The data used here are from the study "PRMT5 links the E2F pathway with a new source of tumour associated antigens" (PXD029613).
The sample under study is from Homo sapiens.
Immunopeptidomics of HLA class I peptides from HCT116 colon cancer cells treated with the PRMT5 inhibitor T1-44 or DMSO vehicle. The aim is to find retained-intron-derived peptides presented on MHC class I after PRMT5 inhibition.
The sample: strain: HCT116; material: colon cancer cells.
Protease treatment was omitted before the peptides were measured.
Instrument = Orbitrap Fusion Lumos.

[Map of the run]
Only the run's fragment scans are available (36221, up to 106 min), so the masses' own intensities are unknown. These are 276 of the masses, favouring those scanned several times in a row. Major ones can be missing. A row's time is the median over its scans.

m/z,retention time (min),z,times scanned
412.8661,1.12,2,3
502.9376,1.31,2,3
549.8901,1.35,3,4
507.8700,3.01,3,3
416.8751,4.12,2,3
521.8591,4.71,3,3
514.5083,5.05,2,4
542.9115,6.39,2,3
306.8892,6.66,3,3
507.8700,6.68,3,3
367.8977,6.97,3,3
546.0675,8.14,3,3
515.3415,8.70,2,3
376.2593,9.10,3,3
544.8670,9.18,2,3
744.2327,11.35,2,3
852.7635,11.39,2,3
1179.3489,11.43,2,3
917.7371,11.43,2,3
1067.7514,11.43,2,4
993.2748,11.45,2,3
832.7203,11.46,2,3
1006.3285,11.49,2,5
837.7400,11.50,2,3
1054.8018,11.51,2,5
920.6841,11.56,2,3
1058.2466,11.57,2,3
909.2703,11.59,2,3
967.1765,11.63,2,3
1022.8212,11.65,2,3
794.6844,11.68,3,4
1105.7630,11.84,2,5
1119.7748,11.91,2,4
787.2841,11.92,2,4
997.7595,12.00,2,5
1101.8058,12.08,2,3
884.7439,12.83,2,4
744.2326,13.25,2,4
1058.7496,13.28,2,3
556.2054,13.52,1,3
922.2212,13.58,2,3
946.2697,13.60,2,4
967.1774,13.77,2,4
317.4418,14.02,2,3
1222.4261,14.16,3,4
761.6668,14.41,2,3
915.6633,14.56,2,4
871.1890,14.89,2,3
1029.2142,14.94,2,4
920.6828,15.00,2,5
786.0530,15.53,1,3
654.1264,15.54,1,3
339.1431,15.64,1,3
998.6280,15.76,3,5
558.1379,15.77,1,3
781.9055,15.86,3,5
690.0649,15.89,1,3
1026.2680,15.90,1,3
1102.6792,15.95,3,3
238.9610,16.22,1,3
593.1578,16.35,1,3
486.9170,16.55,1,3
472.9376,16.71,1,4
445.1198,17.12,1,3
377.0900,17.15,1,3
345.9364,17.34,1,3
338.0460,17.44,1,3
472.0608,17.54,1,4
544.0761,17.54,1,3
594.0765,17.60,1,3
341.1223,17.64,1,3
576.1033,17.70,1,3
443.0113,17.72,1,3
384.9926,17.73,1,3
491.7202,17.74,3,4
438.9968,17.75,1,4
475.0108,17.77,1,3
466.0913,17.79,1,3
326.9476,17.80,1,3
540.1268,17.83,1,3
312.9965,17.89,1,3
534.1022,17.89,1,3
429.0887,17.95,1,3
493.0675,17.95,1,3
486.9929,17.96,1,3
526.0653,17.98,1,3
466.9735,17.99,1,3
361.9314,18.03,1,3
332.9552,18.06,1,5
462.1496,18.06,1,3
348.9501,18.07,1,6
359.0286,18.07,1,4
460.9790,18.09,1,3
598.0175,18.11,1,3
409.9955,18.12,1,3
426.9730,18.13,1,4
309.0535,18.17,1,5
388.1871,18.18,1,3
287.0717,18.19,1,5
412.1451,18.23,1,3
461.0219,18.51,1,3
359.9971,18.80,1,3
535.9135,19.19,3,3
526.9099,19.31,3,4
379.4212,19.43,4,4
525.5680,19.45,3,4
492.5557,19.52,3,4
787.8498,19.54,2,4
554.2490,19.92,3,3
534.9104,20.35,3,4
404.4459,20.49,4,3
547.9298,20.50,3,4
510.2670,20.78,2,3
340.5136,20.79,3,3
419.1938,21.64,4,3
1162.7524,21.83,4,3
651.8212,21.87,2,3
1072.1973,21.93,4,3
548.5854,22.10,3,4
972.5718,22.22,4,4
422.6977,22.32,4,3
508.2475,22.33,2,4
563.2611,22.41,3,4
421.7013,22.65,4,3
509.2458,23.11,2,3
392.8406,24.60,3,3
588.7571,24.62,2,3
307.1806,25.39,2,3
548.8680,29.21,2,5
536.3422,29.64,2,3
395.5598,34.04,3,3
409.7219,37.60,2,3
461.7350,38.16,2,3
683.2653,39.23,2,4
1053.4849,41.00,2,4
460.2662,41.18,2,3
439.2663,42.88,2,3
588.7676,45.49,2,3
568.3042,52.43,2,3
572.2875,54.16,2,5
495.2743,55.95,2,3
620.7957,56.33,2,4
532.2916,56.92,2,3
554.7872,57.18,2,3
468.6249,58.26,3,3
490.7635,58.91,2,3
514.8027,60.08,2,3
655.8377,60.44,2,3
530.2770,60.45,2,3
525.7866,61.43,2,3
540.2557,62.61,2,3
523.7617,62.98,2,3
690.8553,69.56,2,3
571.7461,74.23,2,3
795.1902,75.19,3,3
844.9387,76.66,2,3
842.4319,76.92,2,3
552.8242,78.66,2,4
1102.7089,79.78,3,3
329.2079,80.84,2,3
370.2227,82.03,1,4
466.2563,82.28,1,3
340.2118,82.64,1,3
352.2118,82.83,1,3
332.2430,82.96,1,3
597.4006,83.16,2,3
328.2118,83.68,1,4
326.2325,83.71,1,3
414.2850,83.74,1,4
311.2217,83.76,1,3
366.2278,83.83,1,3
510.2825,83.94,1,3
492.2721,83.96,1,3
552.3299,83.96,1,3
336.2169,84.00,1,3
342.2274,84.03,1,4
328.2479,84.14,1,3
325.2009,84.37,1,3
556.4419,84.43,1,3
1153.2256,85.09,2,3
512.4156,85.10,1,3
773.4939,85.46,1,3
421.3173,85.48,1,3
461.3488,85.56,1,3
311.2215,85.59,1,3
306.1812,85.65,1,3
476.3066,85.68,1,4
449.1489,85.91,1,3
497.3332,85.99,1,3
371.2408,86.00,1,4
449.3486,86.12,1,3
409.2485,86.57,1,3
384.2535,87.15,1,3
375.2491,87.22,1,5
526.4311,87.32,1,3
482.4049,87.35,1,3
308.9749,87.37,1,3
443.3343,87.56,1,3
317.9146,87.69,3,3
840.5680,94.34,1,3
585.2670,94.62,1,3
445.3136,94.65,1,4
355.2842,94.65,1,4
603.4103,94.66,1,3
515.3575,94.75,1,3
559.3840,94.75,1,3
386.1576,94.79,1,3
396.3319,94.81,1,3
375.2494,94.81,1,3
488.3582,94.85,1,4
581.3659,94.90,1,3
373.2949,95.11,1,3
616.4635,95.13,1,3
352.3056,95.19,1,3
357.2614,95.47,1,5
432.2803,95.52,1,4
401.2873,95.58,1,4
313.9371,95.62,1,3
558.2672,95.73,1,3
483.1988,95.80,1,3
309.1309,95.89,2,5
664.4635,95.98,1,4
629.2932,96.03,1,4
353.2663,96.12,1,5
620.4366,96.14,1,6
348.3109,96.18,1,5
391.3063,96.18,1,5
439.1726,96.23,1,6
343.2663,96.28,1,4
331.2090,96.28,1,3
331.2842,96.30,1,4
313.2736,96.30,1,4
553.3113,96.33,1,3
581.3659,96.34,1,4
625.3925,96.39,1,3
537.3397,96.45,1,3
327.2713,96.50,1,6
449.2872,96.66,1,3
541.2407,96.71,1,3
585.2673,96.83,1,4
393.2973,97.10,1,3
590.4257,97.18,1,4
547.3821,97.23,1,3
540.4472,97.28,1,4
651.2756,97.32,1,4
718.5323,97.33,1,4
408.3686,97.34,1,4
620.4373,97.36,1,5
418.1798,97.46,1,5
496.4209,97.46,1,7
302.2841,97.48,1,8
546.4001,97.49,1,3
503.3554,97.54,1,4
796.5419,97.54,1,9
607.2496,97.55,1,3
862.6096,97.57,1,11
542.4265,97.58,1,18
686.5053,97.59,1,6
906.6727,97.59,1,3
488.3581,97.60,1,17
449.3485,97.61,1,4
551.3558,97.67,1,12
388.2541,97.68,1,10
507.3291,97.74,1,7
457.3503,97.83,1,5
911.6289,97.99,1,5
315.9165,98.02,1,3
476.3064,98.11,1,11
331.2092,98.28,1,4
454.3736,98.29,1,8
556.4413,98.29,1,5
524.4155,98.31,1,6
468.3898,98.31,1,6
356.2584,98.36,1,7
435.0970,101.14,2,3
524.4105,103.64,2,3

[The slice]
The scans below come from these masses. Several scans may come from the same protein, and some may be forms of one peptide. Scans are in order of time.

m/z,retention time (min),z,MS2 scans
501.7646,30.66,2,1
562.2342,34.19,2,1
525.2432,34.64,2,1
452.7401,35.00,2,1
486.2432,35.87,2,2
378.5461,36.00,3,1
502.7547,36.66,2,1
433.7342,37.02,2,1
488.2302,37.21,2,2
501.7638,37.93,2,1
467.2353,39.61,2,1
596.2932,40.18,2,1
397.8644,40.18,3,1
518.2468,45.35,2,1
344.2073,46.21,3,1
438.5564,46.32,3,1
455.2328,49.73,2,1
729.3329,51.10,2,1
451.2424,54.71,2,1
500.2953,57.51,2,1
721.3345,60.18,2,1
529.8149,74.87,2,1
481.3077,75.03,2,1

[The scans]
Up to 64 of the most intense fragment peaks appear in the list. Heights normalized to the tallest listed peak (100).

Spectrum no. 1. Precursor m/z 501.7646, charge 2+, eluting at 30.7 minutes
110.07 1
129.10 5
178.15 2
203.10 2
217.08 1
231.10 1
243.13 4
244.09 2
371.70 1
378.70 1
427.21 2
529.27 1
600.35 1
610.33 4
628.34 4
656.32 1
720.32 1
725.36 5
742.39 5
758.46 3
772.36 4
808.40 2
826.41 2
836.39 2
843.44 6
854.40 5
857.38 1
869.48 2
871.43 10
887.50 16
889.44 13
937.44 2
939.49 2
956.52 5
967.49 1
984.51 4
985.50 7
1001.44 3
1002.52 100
Ranking:
1. DERKVNEL [99%]
Annotation: 217.08 (a2), 243.13 (y2-18), 371.70 (b6^2), 427.21 (b7-18^2), 529.27 (b4), 600.35 (a5), 610.33 (b5-18), 628.34 (b5), 725.36 (b6-17), 742.39 (b6), 758.46 (y6), 843.44 (a7), 854.40 (b7-17), 869.48 (y7-18), 871.43 (b7), 887.50 (y7), 1002.52 (p)

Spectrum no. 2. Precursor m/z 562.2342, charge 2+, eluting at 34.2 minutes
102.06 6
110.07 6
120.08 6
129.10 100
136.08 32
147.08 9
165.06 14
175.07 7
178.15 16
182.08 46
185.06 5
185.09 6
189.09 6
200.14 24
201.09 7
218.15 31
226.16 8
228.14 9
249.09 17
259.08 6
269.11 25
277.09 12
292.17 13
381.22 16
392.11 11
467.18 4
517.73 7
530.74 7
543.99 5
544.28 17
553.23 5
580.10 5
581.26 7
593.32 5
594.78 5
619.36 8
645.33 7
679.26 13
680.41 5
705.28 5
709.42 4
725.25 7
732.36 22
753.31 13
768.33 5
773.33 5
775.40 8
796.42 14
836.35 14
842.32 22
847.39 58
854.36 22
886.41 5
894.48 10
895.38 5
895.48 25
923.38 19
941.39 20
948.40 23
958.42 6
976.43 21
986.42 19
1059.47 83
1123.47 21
Ranking:
1. M[Oxidation]EDSTYYKA [99%]
Annotation: 102.06 (imm(E)), 136.08 (imm(Y)), 200.14 (y2-18), 218.15 (y2), 249.09 (a2), 259.08 (b2-18), 277.09 (b2), 381.22 (y3), 392.11 (b3), 467.18 (internal-DSTY), 544.28 (y4), 553.23 (p-18^2), 645.33 (y5), 679.26 (b6-64), 725.25 (b6-18), 732.36 (y6), 842.32 (b7-64), 847.39 (y7), 958.42 (y8-18), 976.43 (y8), 1123.47 (p)
Likely co-fragmented peptide: SSDKYGDTSY/2 at m/z 561.73, with 175.07 (b2), 182.08 (y1), 269.11 (y2), 581.26 (b5), 705.28 (y6), 753.31 (b7), 854.36 (b8), 941.39 (b9), 948.40 (y8)

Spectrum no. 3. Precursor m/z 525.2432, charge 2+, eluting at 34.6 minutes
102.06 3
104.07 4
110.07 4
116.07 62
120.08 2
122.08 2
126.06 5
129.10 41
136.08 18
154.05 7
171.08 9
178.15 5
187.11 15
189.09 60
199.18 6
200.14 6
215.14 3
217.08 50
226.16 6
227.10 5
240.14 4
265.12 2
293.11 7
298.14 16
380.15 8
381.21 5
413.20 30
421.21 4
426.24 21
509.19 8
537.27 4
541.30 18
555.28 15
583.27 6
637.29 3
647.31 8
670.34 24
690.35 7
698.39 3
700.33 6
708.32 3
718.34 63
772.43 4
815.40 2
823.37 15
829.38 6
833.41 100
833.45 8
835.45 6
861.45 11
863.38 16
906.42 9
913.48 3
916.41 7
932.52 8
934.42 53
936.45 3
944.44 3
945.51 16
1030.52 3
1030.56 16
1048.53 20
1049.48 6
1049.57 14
Ranking:
1. SEYEKPEAP [99%]
Annotation: 102.06 (imm(E)), 116.07 (y1), 136.08 (imm(Y)), 187.11 (y2), 189.09 (a2), 217.08 (b2), 226.16 (internal-KP), 227.10 (internal-PE), 265.12 (internal-EY-28), 293.11 (internal-EY), 298.14 (y3-18), 380.15 (b3), 413.20 (y4), 421.21 (internal-YEK), 426.24 (internal-KPEA), 509.19 (b4), 541.30 (y5), 637.29 (b5), 670.34 (y6), 815.40 (y7-18), 833.41 (y7), 863.38 (b7), 906.42 (a8), 916.41 (b8-18), 934.42 (b8), 944.44 (y8-18), 1049.48 (p)

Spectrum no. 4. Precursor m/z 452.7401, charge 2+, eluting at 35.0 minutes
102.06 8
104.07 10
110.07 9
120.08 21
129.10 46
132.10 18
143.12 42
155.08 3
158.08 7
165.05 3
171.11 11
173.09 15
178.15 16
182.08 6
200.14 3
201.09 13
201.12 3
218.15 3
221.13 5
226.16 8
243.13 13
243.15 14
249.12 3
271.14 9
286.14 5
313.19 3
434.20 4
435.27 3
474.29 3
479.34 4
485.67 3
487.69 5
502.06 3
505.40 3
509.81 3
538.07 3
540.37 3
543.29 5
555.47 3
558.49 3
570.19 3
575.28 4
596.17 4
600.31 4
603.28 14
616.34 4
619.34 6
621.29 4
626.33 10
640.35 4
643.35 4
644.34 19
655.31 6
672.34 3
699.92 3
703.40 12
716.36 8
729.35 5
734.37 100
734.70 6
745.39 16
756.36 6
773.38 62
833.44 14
Ranking:
1. AVDRTTEL [99%]
Annotation: 102.06 (imm(E)), 132.10 (y1), 143.12 (a2), 171.11 (b2), 243.13 (y2-18), 286.14 (b3), 543.29 (b5), 616.34 (a6), 619.34 (y5), 626.33 (b6-18), 644.34 (b6), 716.36 (y6-18), 734.37 (y6), 745.39 (a7), 773.38 (b7), 833.44 (y7)

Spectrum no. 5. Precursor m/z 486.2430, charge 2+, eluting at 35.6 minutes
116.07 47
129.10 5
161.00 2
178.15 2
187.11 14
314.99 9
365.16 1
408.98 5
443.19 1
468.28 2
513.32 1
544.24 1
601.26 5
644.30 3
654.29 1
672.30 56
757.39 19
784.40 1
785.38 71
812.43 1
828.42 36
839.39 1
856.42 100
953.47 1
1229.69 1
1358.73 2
Ranking:
1. REEEGALAP [99%]
Annotation: 116.07 (y1), 187.11 (y2), 544.24 (b4), 601.26 (b5), 644.30 (a6), 654.29 (b6-18), 672.30 (b6), 757.39 (a7), 785.38 (b7), 828.42 (a8), 839.39 (b8-17), 856.42 (b8)

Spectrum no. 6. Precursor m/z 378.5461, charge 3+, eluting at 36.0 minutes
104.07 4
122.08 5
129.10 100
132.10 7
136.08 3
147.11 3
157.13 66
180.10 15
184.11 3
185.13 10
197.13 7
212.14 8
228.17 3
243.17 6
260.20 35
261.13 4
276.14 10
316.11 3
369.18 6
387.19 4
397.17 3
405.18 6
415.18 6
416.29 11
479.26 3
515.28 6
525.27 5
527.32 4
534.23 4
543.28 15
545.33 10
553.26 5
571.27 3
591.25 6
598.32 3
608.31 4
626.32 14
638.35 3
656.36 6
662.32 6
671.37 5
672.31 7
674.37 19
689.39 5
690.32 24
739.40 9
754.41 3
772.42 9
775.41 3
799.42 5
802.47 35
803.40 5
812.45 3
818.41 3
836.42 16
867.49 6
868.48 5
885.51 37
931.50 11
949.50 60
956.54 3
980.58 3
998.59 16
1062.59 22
Ranking:
1. ALM[Oxidation]KEEGVKL [99%]
Annotation: 132.10 (y1), 157.13 (a2), 185.13 (b2), 228.17 (internal-VK), 243.17 (y2-17), 260.20 (y2), 261.13 (internal-LM[Oxidation]), 276.14 (internal-M[Oxidation]K), 316.11 (internal-EEG), 369.18 (internal-KEE-18), 387.19 (internal-KEE), 405.18 (internal-M[Oxidation]KE), 415.18 (internal-EEGV), 416.29 (y4), 527.32 (y5-18), 534.23 (internal-M[Oxidation]KEE), 545.33 (y5), 656.36 (y6-18), 674.37 (y6), 802.47 (y7), 885.51 (y8-64), 931.50 (y8-18), 949.50 (y8), 998.59 (y9-64), 1062.59 (y9)

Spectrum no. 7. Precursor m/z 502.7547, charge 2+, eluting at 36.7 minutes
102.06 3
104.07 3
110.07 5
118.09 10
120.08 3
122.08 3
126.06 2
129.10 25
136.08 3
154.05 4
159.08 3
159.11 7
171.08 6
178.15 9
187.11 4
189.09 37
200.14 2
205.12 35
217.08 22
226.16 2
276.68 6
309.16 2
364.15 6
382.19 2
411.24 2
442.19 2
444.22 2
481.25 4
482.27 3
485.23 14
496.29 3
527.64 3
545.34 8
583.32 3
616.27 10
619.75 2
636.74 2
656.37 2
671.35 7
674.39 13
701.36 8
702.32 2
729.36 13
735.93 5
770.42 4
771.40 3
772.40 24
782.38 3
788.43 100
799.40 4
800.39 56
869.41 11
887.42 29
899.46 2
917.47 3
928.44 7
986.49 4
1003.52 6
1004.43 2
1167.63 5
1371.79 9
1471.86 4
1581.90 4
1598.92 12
Ranking:
1. SENERLASV [99%]
Annotation: 102.06 (imm(E)), 118.09 (y1), 159.08 (internal-AS), 187.11 (y2-18), 189.09 (a2), 205.12 (y2), 217.08 (b2), 444.22 (b8^2), 545.34 (y5), 616.27 (b5), 656.37 (y6-18), 674.39 (y6), 701.36 (a6), 729.36 (b6), 770.42 (y7-18), 771.40 (y7-17), 772.40 (a7), 782.38 (b7-18), 788.43 (y7), 800.39 (b7), 869.41 (b8-18), 887.42 (b8), 899.46 (y8-18), 917.47 (y8)

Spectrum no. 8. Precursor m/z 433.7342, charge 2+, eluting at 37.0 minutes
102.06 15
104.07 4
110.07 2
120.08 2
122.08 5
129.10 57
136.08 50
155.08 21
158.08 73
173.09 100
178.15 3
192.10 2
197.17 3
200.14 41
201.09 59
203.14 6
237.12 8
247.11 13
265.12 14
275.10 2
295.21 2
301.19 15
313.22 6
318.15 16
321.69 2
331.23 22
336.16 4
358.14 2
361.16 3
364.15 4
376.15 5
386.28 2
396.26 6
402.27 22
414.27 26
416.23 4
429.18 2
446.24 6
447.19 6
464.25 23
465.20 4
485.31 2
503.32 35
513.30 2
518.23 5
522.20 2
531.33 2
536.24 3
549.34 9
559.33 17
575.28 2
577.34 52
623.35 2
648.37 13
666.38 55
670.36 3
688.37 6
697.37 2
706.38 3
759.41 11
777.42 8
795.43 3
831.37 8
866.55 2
Ranking:
1. AEYTAKIA [99%]
Annotation: 102.06 (imm(E)), 136.08 (imm(Y)), 173.09 (a2), 200.14 (internal-AK), 201.09 (b2), 203.14 (y2), 237.12 (internal-YT-28), 247.11 (internal-YT-18), 265.12 (internal-YT), 301.19 (internal-TAK), 313.22 (y3-18), 331.23 (y3), 336.16 (a3), 364.15 (b3), 402.27 (y4), 414.27 (internal-TAKI), 447.19 (b4-18), 464.25 (internal-YTAK), 465.20 (b4), 485.31 (y5-18), 503.32 (y5), 518.23 (b5-18), 536.24 (b5), 648.37 (y6-18), 666.38 (y6), 759.41 (b7-18), 777.42 (b7), 795.43 (y7)

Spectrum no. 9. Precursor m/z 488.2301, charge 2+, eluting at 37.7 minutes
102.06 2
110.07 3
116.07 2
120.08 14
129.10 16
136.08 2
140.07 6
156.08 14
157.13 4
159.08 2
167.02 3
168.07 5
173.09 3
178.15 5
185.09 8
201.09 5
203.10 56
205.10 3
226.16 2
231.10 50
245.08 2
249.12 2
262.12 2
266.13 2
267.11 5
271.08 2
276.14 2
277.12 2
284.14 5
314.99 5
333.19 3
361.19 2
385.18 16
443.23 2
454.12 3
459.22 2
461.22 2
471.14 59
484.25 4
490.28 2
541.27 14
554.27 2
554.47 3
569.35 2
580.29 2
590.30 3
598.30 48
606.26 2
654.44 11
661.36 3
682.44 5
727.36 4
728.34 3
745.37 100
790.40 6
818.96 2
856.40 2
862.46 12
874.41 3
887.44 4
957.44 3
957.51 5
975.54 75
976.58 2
Ranking:
1. TEFGGVTQH [99%]
Annotation: 102.06 (imm(E)), 110.07 (imm(H)), 120.08 (imm(F)), 156.08 (y1), 203.10 (a2), 205.10 (internal-FG), 231.10 (b2), 249.12 (internal-EF-28), 262.12 (internal-FGG), 266.13 (y2-18), 267.11 (y2-17), 277.12 (internal-EF), 284.14 (y2), 361.19 (internal-FGGV), 385.18 (y3), 484.25 (y4), 541.27 (y5), 580.29 (y6-18), 598.30 (y6), 727.36 (y7-18), 728.34 (y7-17), 745.37 (y7), 856.40 (y8-18), 874.41 (y8)

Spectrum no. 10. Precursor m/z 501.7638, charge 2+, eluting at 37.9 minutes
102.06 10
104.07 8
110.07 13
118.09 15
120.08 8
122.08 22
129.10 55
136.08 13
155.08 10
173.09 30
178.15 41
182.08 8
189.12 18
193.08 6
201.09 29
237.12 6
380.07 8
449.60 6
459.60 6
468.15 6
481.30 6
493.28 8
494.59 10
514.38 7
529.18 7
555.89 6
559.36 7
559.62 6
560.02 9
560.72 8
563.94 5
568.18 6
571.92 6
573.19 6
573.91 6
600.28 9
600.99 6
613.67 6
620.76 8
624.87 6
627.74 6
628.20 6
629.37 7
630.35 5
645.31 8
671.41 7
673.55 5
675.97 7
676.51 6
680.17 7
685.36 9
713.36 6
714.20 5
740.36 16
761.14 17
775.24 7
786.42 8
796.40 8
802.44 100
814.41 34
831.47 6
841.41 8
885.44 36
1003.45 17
Ranking:
1. AENERLTAV [99%]
Annotation: 102.06 (imm(E)), 118.09 (y1), 173.09 (a2), 189.12 (y2), 201.09 (b2), 559.36 (y5), 600.28 (b5), 685.36 (a6), 713.36 (b6), 786.42 (a7), 796.40 (b7-18), 802.44 (y7), 814.41 (b7), 885.44 (b8)

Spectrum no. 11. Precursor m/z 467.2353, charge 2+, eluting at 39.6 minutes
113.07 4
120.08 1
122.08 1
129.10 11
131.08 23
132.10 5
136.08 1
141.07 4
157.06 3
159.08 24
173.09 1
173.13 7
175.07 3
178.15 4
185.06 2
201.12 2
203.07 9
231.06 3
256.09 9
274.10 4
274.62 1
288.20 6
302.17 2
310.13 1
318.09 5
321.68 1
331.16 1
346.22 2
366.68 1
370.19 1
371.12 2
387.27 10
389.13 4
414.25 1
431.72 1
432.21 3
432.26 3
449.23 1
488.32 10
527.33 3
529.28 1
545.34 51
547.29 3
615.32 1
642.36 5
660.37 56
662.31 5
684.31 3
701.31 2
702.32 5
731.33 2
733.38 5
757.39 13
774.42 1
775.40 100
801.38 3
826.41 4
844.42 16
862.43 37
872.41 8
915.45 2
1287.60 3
Ranking:
1. ASDDGTVRI [99%]
Annotation: 131.08 (a2), 132.10 (y1), 141.07 (b2-18), 159.08 (b2), 173.13 (internal-TV-28), 175.07 (internal-SD-28), 185.06 (internal-SD-18), 201.12 (internal-TV), 203.07 (internal-SD), 231.06 (internal-DD), 256.09 (b3-18), 274.10 (b3), 288.20 (y2), 318.09 (internal-SDD), 321.68 (y6-18^2), 371.12 (b4-18), 387.27 (y3), 389.13 (b4), 414.25 (internal-GTVR), 431.72 (y8^2), 488.32 (y4), 527.33 (y5-18), 545.34 (y5), 642.36 (y6-18), 660.37 (y6), 757.39 (y7-18), 775.40 (y7), 844.42 (y8-18), 862.43 (y8)

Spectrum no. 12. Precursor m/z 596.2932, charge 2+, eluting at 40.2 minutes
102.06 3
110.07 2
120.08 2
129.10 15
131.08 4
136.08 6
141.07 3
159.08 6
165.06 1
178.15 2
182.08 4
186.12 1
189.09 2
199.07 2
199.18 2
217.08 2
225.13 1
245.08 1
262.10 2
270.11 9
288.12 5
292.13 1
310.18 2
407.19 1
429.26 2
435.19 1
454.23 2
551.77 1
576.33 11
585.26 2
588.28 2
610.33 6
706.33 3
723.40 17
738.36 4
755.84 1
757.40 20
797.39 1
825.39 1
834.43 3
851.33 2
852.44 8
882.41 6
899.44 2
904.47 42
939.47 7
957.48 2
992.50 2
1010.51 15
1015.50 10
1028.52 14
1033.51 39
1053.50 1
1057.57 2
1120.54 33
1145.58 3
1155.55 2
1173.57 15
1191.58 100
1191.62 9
Ranking:
1. ASEFFRSGKY [99%]
Annotation: 102.06 (imm(E)), 120.08 (imm(F)), 131.08 (a2), 136.08 (imm(Y)), 141.07 (b2-18), 159.08 (b2), 182.08 (y1), 186.12 (internal-GK), 189.09 (internal-SE-28), 199.07 (internal-SE-18), 217.08 (internal-SE), 270.11 (b3-18), 288.12 (b3), 310.18 (y2), 407.19 (a4), 429.26 (internal-RSGK), 435.19 (b4), 454.23 (y4), 551.77 (y9-18^2), 610.33 (y5), 738.36 (b6), 757.40 (y6), 825.39 (b7), 882.41 (b8), 904.47 (y7), 992.50 (b9-18), 1010.51 (b9), 1015.50 (y8-18), 1033.51 (y8), 1120.54 (y9), 1191.58 (p)

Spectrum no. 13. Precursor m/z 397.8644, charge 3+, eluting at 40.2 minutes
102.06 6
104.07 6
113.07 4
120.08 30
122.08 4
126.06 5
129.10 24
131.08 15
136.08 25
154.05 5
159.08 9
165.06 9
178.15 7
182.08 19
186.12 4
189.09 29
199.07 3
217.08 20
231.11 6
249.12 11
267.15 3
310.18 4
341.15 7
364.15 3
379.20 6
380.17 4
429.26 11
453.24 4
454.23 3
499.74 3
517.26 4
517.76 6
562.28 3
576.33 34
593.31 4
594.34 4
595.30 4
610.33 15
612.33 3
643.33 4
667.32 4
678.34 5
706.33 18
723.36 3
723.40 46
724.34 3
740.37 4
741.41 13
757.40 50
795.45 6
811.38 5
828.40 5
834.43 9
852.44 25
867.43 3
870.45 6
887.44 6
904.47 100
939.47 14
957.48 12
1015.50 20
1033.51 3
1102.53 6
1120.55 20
Same neutral mass as scan 12, in a different charge state and at about the same time. Shared peaks include that scan's y1, y2, y4, y5, y6, y7, y8 and y9.
Ranking:
1. ASEFFRSGKY [99%]
Annotation: 102.06 (imm(E)), 120.08 (imm(F)), 131.08 (a2), 136.08 (imm(Y)), 159.08 (b2), 182.08 (y1), 186.12 (internal-GK), 189.09 (internal-SE-28), 199.07 (internal-SE-18), 217.08 (internal-SE), 310.18 (y2), 364.15 (internal-SEF), 379.20 (y6^2), 429.26 (internal-RSGK), 454.23 (y4), 517.26 (y8^2), 593.31 (y5-17), 610.33 (y5), 740.37 (y6-17), 757.40 (y6), 887.44 (y7-17), 904.47 (y7), 1015.50 (y8-18), 1033.51 (y8), 1102.53 (y9-18), 1120.55 (y9)

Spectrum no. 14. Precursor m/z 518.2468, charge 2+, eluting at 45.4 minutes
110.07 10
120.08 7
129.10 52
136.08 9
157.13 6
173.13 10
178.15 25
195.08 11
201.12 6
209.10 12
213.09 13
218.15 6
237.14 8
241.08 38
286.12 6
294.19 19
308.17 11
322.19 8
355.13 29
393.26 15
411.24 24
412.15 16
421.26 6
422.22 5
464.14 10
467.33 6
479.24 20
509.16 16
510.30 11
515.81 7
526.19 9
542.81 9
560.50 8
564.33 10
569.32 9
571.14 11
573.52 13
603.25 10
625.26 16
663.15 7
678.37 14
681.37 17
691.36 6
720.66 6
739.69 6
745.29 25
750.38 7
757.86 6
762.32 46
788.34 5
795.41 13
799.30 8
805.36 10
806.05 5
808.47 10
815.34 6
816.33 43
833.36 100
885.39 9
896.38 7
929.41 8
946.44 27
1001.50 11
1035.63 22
Ranking:
1. [Gln->pyro-Glu]-QENGNVHAIA [99%]
Annotation: 110.07 (imm(H)), 209.10 (internal-HA), 213.09 (a2), 237.14 (internal-VH), 241.08 (b2), 286.12 (internal-NGN), 308.17 (internal-VHA), 322.19 (internal-HAI), 355.13 (b3), 411.24 (y4), 412.15 (b4), 421.26 (internal-VHAI), 422.22 (internal-NVHA), 509.16 (b5-17), 510.30 (y5), 526.19 (b5), 625.26 (b6), 681.37 (y7), 745.29 (b7-17), 762.32 (b7), 795.41 (y8), 805.36 (a8), 815.34 (b8-18), 816.33 (b8-17), 833.36 (b8), 929.41 (b9-17), 946.44 (b9)

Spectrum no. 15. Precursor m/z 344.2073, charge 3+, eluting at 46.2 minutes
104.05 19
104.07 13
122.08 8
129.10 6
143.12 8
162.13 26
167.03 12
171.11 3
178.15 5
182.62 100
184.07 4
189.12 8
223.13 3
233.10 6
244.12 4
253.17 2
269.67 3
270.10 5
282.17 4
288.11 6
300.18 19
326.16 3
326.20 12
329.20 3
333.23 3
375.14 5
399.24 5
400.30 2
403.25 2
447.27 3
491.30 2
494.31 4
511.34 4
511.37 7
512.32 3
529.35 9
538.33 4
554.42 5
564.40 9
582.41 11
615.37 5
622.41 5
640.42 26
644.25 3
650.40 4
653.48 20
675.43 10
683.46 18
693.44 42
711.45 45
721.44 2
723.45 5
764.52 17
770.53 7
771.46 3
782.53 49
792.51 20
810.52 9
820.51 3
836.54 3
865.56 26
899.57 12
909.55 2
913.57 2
Ranking:
1. KLLREAMGI [80%]
2. another sequence or form [20%]
Annotation: 104.05 (imm(M)), 171.11 (y2-18), 189.12 (y2), 399.24 (internal-LRE), 511.37 (b4), 512.32 (internal-LLRE), 622.41 (b5-18), 640.42 (b5), 683.46 (a6), 693.44 (b6-18), 711.45 (b6)

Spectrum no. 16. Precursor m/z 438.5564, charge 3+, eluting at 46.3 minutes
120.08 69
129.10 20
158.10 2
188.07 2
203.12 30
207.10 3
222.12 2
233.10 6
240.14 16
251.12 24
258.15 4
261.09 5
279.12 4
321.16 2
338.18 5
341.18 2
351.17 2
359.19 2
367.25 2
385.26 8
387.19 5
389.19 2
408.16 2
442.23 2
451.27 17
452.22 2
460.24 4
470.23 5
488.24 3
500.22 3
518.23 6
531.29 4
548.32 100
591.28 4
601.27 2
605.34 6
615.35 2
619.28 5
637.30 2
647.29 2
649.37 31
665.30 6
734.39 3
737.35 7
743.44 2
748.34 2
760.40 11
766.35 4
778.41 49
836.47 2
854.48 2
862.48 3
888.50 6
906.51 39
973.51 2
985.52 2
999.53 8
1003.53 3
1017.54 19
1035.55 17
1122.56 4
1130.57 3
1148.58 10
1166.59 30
Ranking:
1. FMEKETPLRY [99%]
Annotation: 120.08 (imm(F)), 233.10 (internal-ME-28), 240.14 (internal-EK-18), 251.12 (a2), 258.15 (internal-EK), 261.09 (internal-ME), 279.12 (b2), 321.16 (y2-17), 338.18 (y2), 341.18 (internal-KET-18), 359.19 (internal-KET), 367.25 (internal-PLR), 387.19 (internal-EKE), 389.19 (internal-MEK), 408.16 (b3), 451.27 (y3), 488.24 (internal-EKET), 518.23 (internal-MEKE), 531.29 (y4-17), 548.32 (y4), 637.30 (a5), 647.29 (b5-18), 649.37 (y5), 665.30 (b5), 748.34 (b6-18), 760.40 (y6-18), 766.35 (b6), 778.41 (y6), 888.50 (y7-18), 906.51 (y7), 1017.54 (y8-18), 1035.55 (y8), 1148.58 (y9-18), 1166.59 (y9)

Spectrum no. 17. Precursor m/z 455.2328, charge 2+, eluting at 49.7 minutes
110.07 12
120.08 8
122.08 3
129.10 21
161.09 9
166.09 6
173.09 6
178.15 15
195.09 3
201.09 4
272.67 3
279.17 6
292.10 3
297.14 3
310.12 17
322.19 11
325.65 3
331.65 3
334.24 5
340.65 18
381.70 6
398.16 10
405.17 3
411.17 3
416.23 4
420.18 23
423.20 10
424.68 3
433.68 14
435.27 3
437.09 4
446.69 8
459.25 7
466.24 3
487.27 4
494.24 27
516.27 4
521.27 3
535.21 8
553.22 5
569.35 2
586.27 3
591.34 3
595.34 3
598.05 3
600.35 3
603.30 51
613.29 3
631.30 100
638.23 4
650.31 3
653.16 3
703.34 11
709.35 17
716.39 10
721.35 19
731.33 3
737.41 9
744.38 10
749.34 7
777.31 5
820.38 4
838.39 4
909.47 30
Ranking:
1. DGHLAHIF [99%]
Annotation: 110.07 (imm(H)), 120.08 (imm(F)), 166.09 (y1), 279.17 (y2), 292.10 (b3-18), 310.12 (b3), 322.19 (internal-HLA), 416.23 (y3), 423.20 (b4), 435.27 (internal-LAHI), 459.25 (internal-HLAH), 466.24 (a5), 487.27 (y4), 494.24 (b5), 600.35 (y5), 603.30 (a6), 613.29 (b6-18), 631.30 (b6), 716.39 (a7), 737.41 (y6), 744.38 (b7)

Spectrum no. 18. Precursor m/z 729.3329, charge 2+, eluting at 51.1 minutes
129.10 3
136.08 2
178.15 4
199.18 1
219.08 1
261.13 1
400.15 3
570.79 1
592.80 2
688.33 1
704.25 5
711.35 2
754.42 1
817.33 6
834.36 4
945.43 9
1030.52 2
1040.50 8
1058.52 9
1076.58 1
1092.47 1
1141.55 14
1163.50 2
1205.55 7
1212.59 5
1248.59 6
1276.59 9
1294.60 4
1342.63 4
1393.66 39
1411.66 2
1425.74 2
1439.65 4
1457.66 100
Ranking:
1. DSDRDDLKLM[Oxidation]AY [99%]
Annotation: 136.08 (imm(Y)), 400.15 (y3), 570.79 (y9^2), 704.25 (b6), 754.42 (y6), 817.33 (b7), 945.43 (b8), 1030.52 (a9), 1040.50 (b9-18), 1058.52 (b9), 1076.58 (y9-64), 1141.55 (b10-64), 1205.55 (b10), 1212.59 (b11-64), 1248.59 (a11), 1276.59 (b11), 1342.63 (y11), 1457.66 (p)

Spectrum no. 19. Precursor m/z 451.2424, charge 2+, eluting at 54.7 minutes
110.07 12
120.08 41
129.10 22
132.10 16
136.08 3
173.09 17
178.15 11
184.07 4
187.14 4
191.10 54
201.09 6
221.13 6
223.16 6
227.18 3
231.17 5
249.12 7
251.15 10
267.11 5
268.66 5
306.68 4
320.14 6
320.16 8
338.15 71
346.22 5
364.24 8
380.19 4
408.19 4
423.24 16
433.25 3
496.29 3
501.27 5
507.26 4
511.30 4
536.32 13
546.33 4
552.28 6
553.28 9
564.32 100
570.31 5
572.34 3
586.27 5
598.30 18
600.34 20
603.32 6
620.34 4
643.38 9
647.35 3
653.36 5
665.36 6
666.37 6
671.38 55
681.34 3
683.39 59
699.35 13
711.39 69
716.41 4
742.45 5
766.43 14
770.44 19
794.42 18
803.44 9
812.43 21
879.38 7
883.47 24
Ranking:
1. AEHILFTA [95%]
Annotation: 110.07 (imm(H)), 120.08 (imm(F)), 173.09 (a2), 191.10 (y2), 201.09 (b2), 221.13 (internal-FT-28), 223.16 (internal-HI-28), 227.18 (internal-IL), 249.12 (internal-FT), 251.15 (internal-HI), 267.11 (internal-EH), 320.14 (b3-18), 320.16 (y3-18), 338.15 (b3), 364.24 (internal-HIL), 380.19 (internal-EHI), 433.25 (y4-18), 511.30 (internal-HILF), 536.32 (a5), 546.33 (y5-18), 564.32 (b5), 683.39 (y6-18), 711.39 (b6), 794.42 (b7-18), 812.43 (b7)

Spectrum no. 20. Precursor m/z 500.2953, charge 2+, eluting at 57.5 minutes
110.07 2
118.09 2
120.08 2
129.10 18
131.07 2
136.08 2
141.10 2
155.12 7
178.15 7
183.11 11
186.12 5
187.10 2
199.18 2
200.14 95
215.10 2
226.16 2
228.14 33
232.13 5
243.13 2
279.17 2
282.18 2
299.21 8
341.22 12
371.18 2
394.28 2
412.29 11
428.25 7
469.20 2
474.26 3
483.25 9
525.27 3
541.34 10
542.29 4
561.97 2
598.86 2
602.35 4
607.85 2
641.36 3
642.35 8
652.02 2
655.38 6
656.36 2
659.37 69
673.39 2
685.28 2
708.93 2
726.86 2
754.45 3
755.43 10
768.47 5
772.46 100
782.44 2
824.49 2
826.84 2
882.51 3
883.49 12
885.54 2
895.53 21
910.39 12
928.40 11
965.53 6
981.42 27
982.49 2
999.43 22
Ranking:
1. NLIGKIENV [99%]
Annotation: 118.09 (y1), 186.12 (internal-GK), 200.14 (a2), 215.10 (y2-17), 228.14 (b2), 232.13 (y2), 243.13 (internal-IE), 299.21 (internal-IGK), 341.22 (b3), 412.29 (internal-LIGK), 428.25 (internal-GKIE), 474.26 (y4), 602.35 (y5), 641.36 (y6-18), 642.35 (y6-17), 659.37 (y6), 754.45 (y7-18), 755.43 (y7-17), 768.47 (b7), 772.46 (y7), 882.51 (b8), 885.54 (y8)

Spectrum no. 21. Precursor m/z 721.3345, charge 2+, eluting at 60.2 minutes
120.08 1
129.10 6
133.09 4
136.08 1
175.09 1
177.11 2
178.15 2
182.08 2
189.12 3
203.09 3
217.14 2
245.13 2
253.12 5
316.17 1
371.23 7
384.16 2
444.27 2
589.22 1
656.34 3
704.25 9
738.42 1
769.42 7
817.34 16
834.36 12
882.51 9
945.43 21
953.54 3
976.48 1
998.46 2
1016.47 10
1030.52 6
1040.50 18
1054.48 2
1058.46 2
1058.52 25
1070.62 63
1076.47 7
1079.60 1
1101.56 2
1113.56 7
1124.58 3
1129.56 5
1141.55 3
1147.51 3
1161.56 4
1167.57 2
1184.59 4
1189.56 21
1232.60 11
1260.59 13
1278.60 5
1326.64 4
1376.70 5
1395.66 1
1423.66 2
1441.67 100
Against scan 18, the neutral mass is about 16.00 Da lighter. Recurring here: that scan's b6, b7, b8 and b9. Moved by the same mass: that scan's b10 to 1189.56, b11 to 1260.59, y3 to 384.16, y6 to 738.42, y11 to 1326.64.
Ranking:
1. DSDRDDLKLMAY [99%]
Annotation: 136.08 (imm(Y)), 182.08 (y1), 253.12 (y2), 316.17 (internal-LMA), 384.16 (y3), 444.27 (internal-KLMA), 589.22 (b5), 704.25 (b6), 738.42 (y6), 817.34 (b7), 945.43 (b8), 1030.52 (a9), 1040.50 (b9-18), 1058.52 (b9), 1124.58 (y9), 1161.56 (a10), 1189.56 (b10), 1232.60 (a11), 1260.59 (b11), 1326.64 (y11), 1441.67 (p)

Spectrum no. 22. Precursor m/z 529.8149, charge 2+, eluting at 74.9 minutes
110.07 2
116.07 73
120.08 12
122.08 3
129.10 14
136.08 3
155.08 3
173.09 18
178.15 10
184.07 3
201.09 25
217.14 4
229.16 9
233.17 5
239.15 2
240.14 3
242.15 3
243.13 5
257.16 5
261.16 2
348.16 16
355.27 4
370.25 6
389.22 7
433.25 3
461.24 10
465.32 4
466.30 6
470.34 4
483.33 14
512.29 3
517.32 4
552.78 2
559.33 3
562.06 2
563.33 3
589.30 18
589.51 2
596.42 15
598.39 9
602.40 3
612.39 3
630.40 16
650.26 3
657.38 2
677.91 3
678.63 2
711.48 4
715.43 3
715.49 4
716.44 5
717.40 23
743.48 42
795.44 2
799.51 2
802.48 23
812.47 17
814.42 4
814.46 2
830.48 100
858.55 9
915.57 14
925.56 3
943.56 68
Ranking:
1. AEFLQKLLP [99%]
Annotation: 116.07 (y1), 120.08 (imm(F)), 173.09 (a2), 201.09 (b2), 229.16 (y2), 233.17 (internal-FL-28), 242.15 (internal-LQ), 257.16 (internal-QK), 261.16 (internal-FL), 348.16 (b3), 355.27 (internal-KLL), 370.25 (internal-LQK), 389.22 (internal-FLQ), 433.25 (a4), 461.24 (b4), 470.34 (y4), 483.33 (internal-LQKL), 517.32 (internal-FLQK), 589.30 (b5), 598.39 (y5), 711.48 (y6), 717.40 (b6), 802.48 (a7), 812.47 (b7-18), 830.48 (b7), 858.55 (y7), 915.57 (a8), 925.56 (b8-18), 943.56 (b8)

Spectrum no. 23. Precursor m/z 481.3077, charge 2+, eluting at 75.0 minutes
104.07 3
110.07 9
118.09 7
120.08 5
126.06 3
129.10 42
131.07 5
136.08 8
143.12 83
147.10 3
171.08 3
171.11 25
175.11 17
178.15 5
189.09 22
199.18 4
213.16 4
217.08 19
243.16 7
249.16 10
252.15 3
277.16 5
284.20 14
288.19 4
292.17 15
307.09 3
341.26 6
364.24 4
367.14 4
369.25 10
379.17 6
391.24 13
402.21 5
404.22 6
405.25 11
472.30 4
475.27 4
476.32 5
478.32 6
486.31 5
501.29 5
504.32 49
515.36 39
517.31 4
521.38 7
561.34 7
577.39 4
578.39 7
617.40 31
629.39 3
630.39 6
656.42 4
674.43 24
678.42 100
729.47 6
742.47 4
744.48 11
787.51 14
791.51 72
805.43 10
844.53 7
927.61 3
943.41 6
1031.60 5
Ranking:
1. GLLYKVLGV [99%]
Annotation: 118.09 (y1), 136.08 (imm(Y)), 143.12 (a2), 171.11 (b2), 175.11 (y2), 213.16 (internal-VL), 249.16 (internal-LY-28), 277.16 (internal-LY), 284.20 (b3), 288.19 (y3), 292.17 (internal-YK), 341.26 (internal-KVL), 369.25 (y4-18), 391.24 (internal-YKV), 405.25 (internal-LYK), 472.30 (p-18^2), 504.32 (internal-LYKV), 515.36 (y5), 656.42 (b6-18), 674.43 (b6), 678.42 (y6), 787.51 (b7), 791.51 (y7), 844.53 (b8)

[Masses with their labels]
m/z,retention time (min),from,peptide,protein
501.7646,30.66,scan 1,DERKVNEL,SYNE2
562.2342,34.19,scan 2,M[Oxidation]EDSTYYKA,PTK2
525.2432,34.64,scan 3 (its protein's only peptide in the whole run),SEYEKPEAP,PAPSS1 (rests on one peptide)
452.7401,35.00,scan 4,AVDRTTEL,BICD2
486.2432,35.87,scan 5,REEEGALAP,AP1M2
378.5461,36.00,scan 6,ALM[Oxidation]KEEGVKL,AHSA1
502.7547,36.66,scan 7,SENERLASV,BICD2
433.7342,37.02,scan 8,AEYTAKIA,EZR
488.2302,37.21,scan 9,TEFGGVTQH,ESPL1
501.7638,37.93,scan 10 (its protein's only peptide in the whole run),AENERLTAV,BICD1 (rests on one peptide)
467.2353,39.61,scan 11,ASDDGTVRI,WDR26
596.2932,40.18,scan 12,ASEFFRSGKY,ENO1
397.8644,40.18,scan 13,ASEFFRSGKY,ENO1
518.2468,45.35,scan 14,[Gln->pyro-Glu]-QENGNVHAIA,AREG
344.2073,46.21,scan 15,KLLREAMGI (uncertain),"AHSA1, if the peptide is right"
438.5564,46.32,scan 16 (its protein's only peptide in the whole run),FMEKETPLRY,DPY19L1 (rests on one peptide)
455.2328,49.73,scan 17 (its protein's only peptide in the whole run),DGHLAHIF,NARF (rests on one peptide)
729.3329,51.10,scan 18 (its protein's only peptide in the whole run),DSDRDDLKLM[Oxidation]AY,PAXIP1 (rests on one peptide)
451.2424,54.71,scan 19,AEHILFTA,GPAM
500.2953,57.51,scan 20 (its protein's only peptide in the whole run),NLIGKIENV,DNAAF11 (rests on one peptide)
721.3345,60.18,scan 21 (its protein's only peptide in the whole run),DSDRDDLKLMAY,PAXIP1 (rests on one peptide)
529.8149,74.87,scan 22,AEFLQKLLP,PIPSL (or a close relative)
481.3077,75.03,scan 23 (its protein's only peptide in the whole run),GLLYKVLGV,SLCO4A1 (rests on one peptide)

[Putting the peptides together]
- Scans 4 and 7: 2 peptides of Protein bicaudal D homolog 2 (BICD2, Q8TD16). These scans cover residues 137-145 and 644-651 of its 824 residues.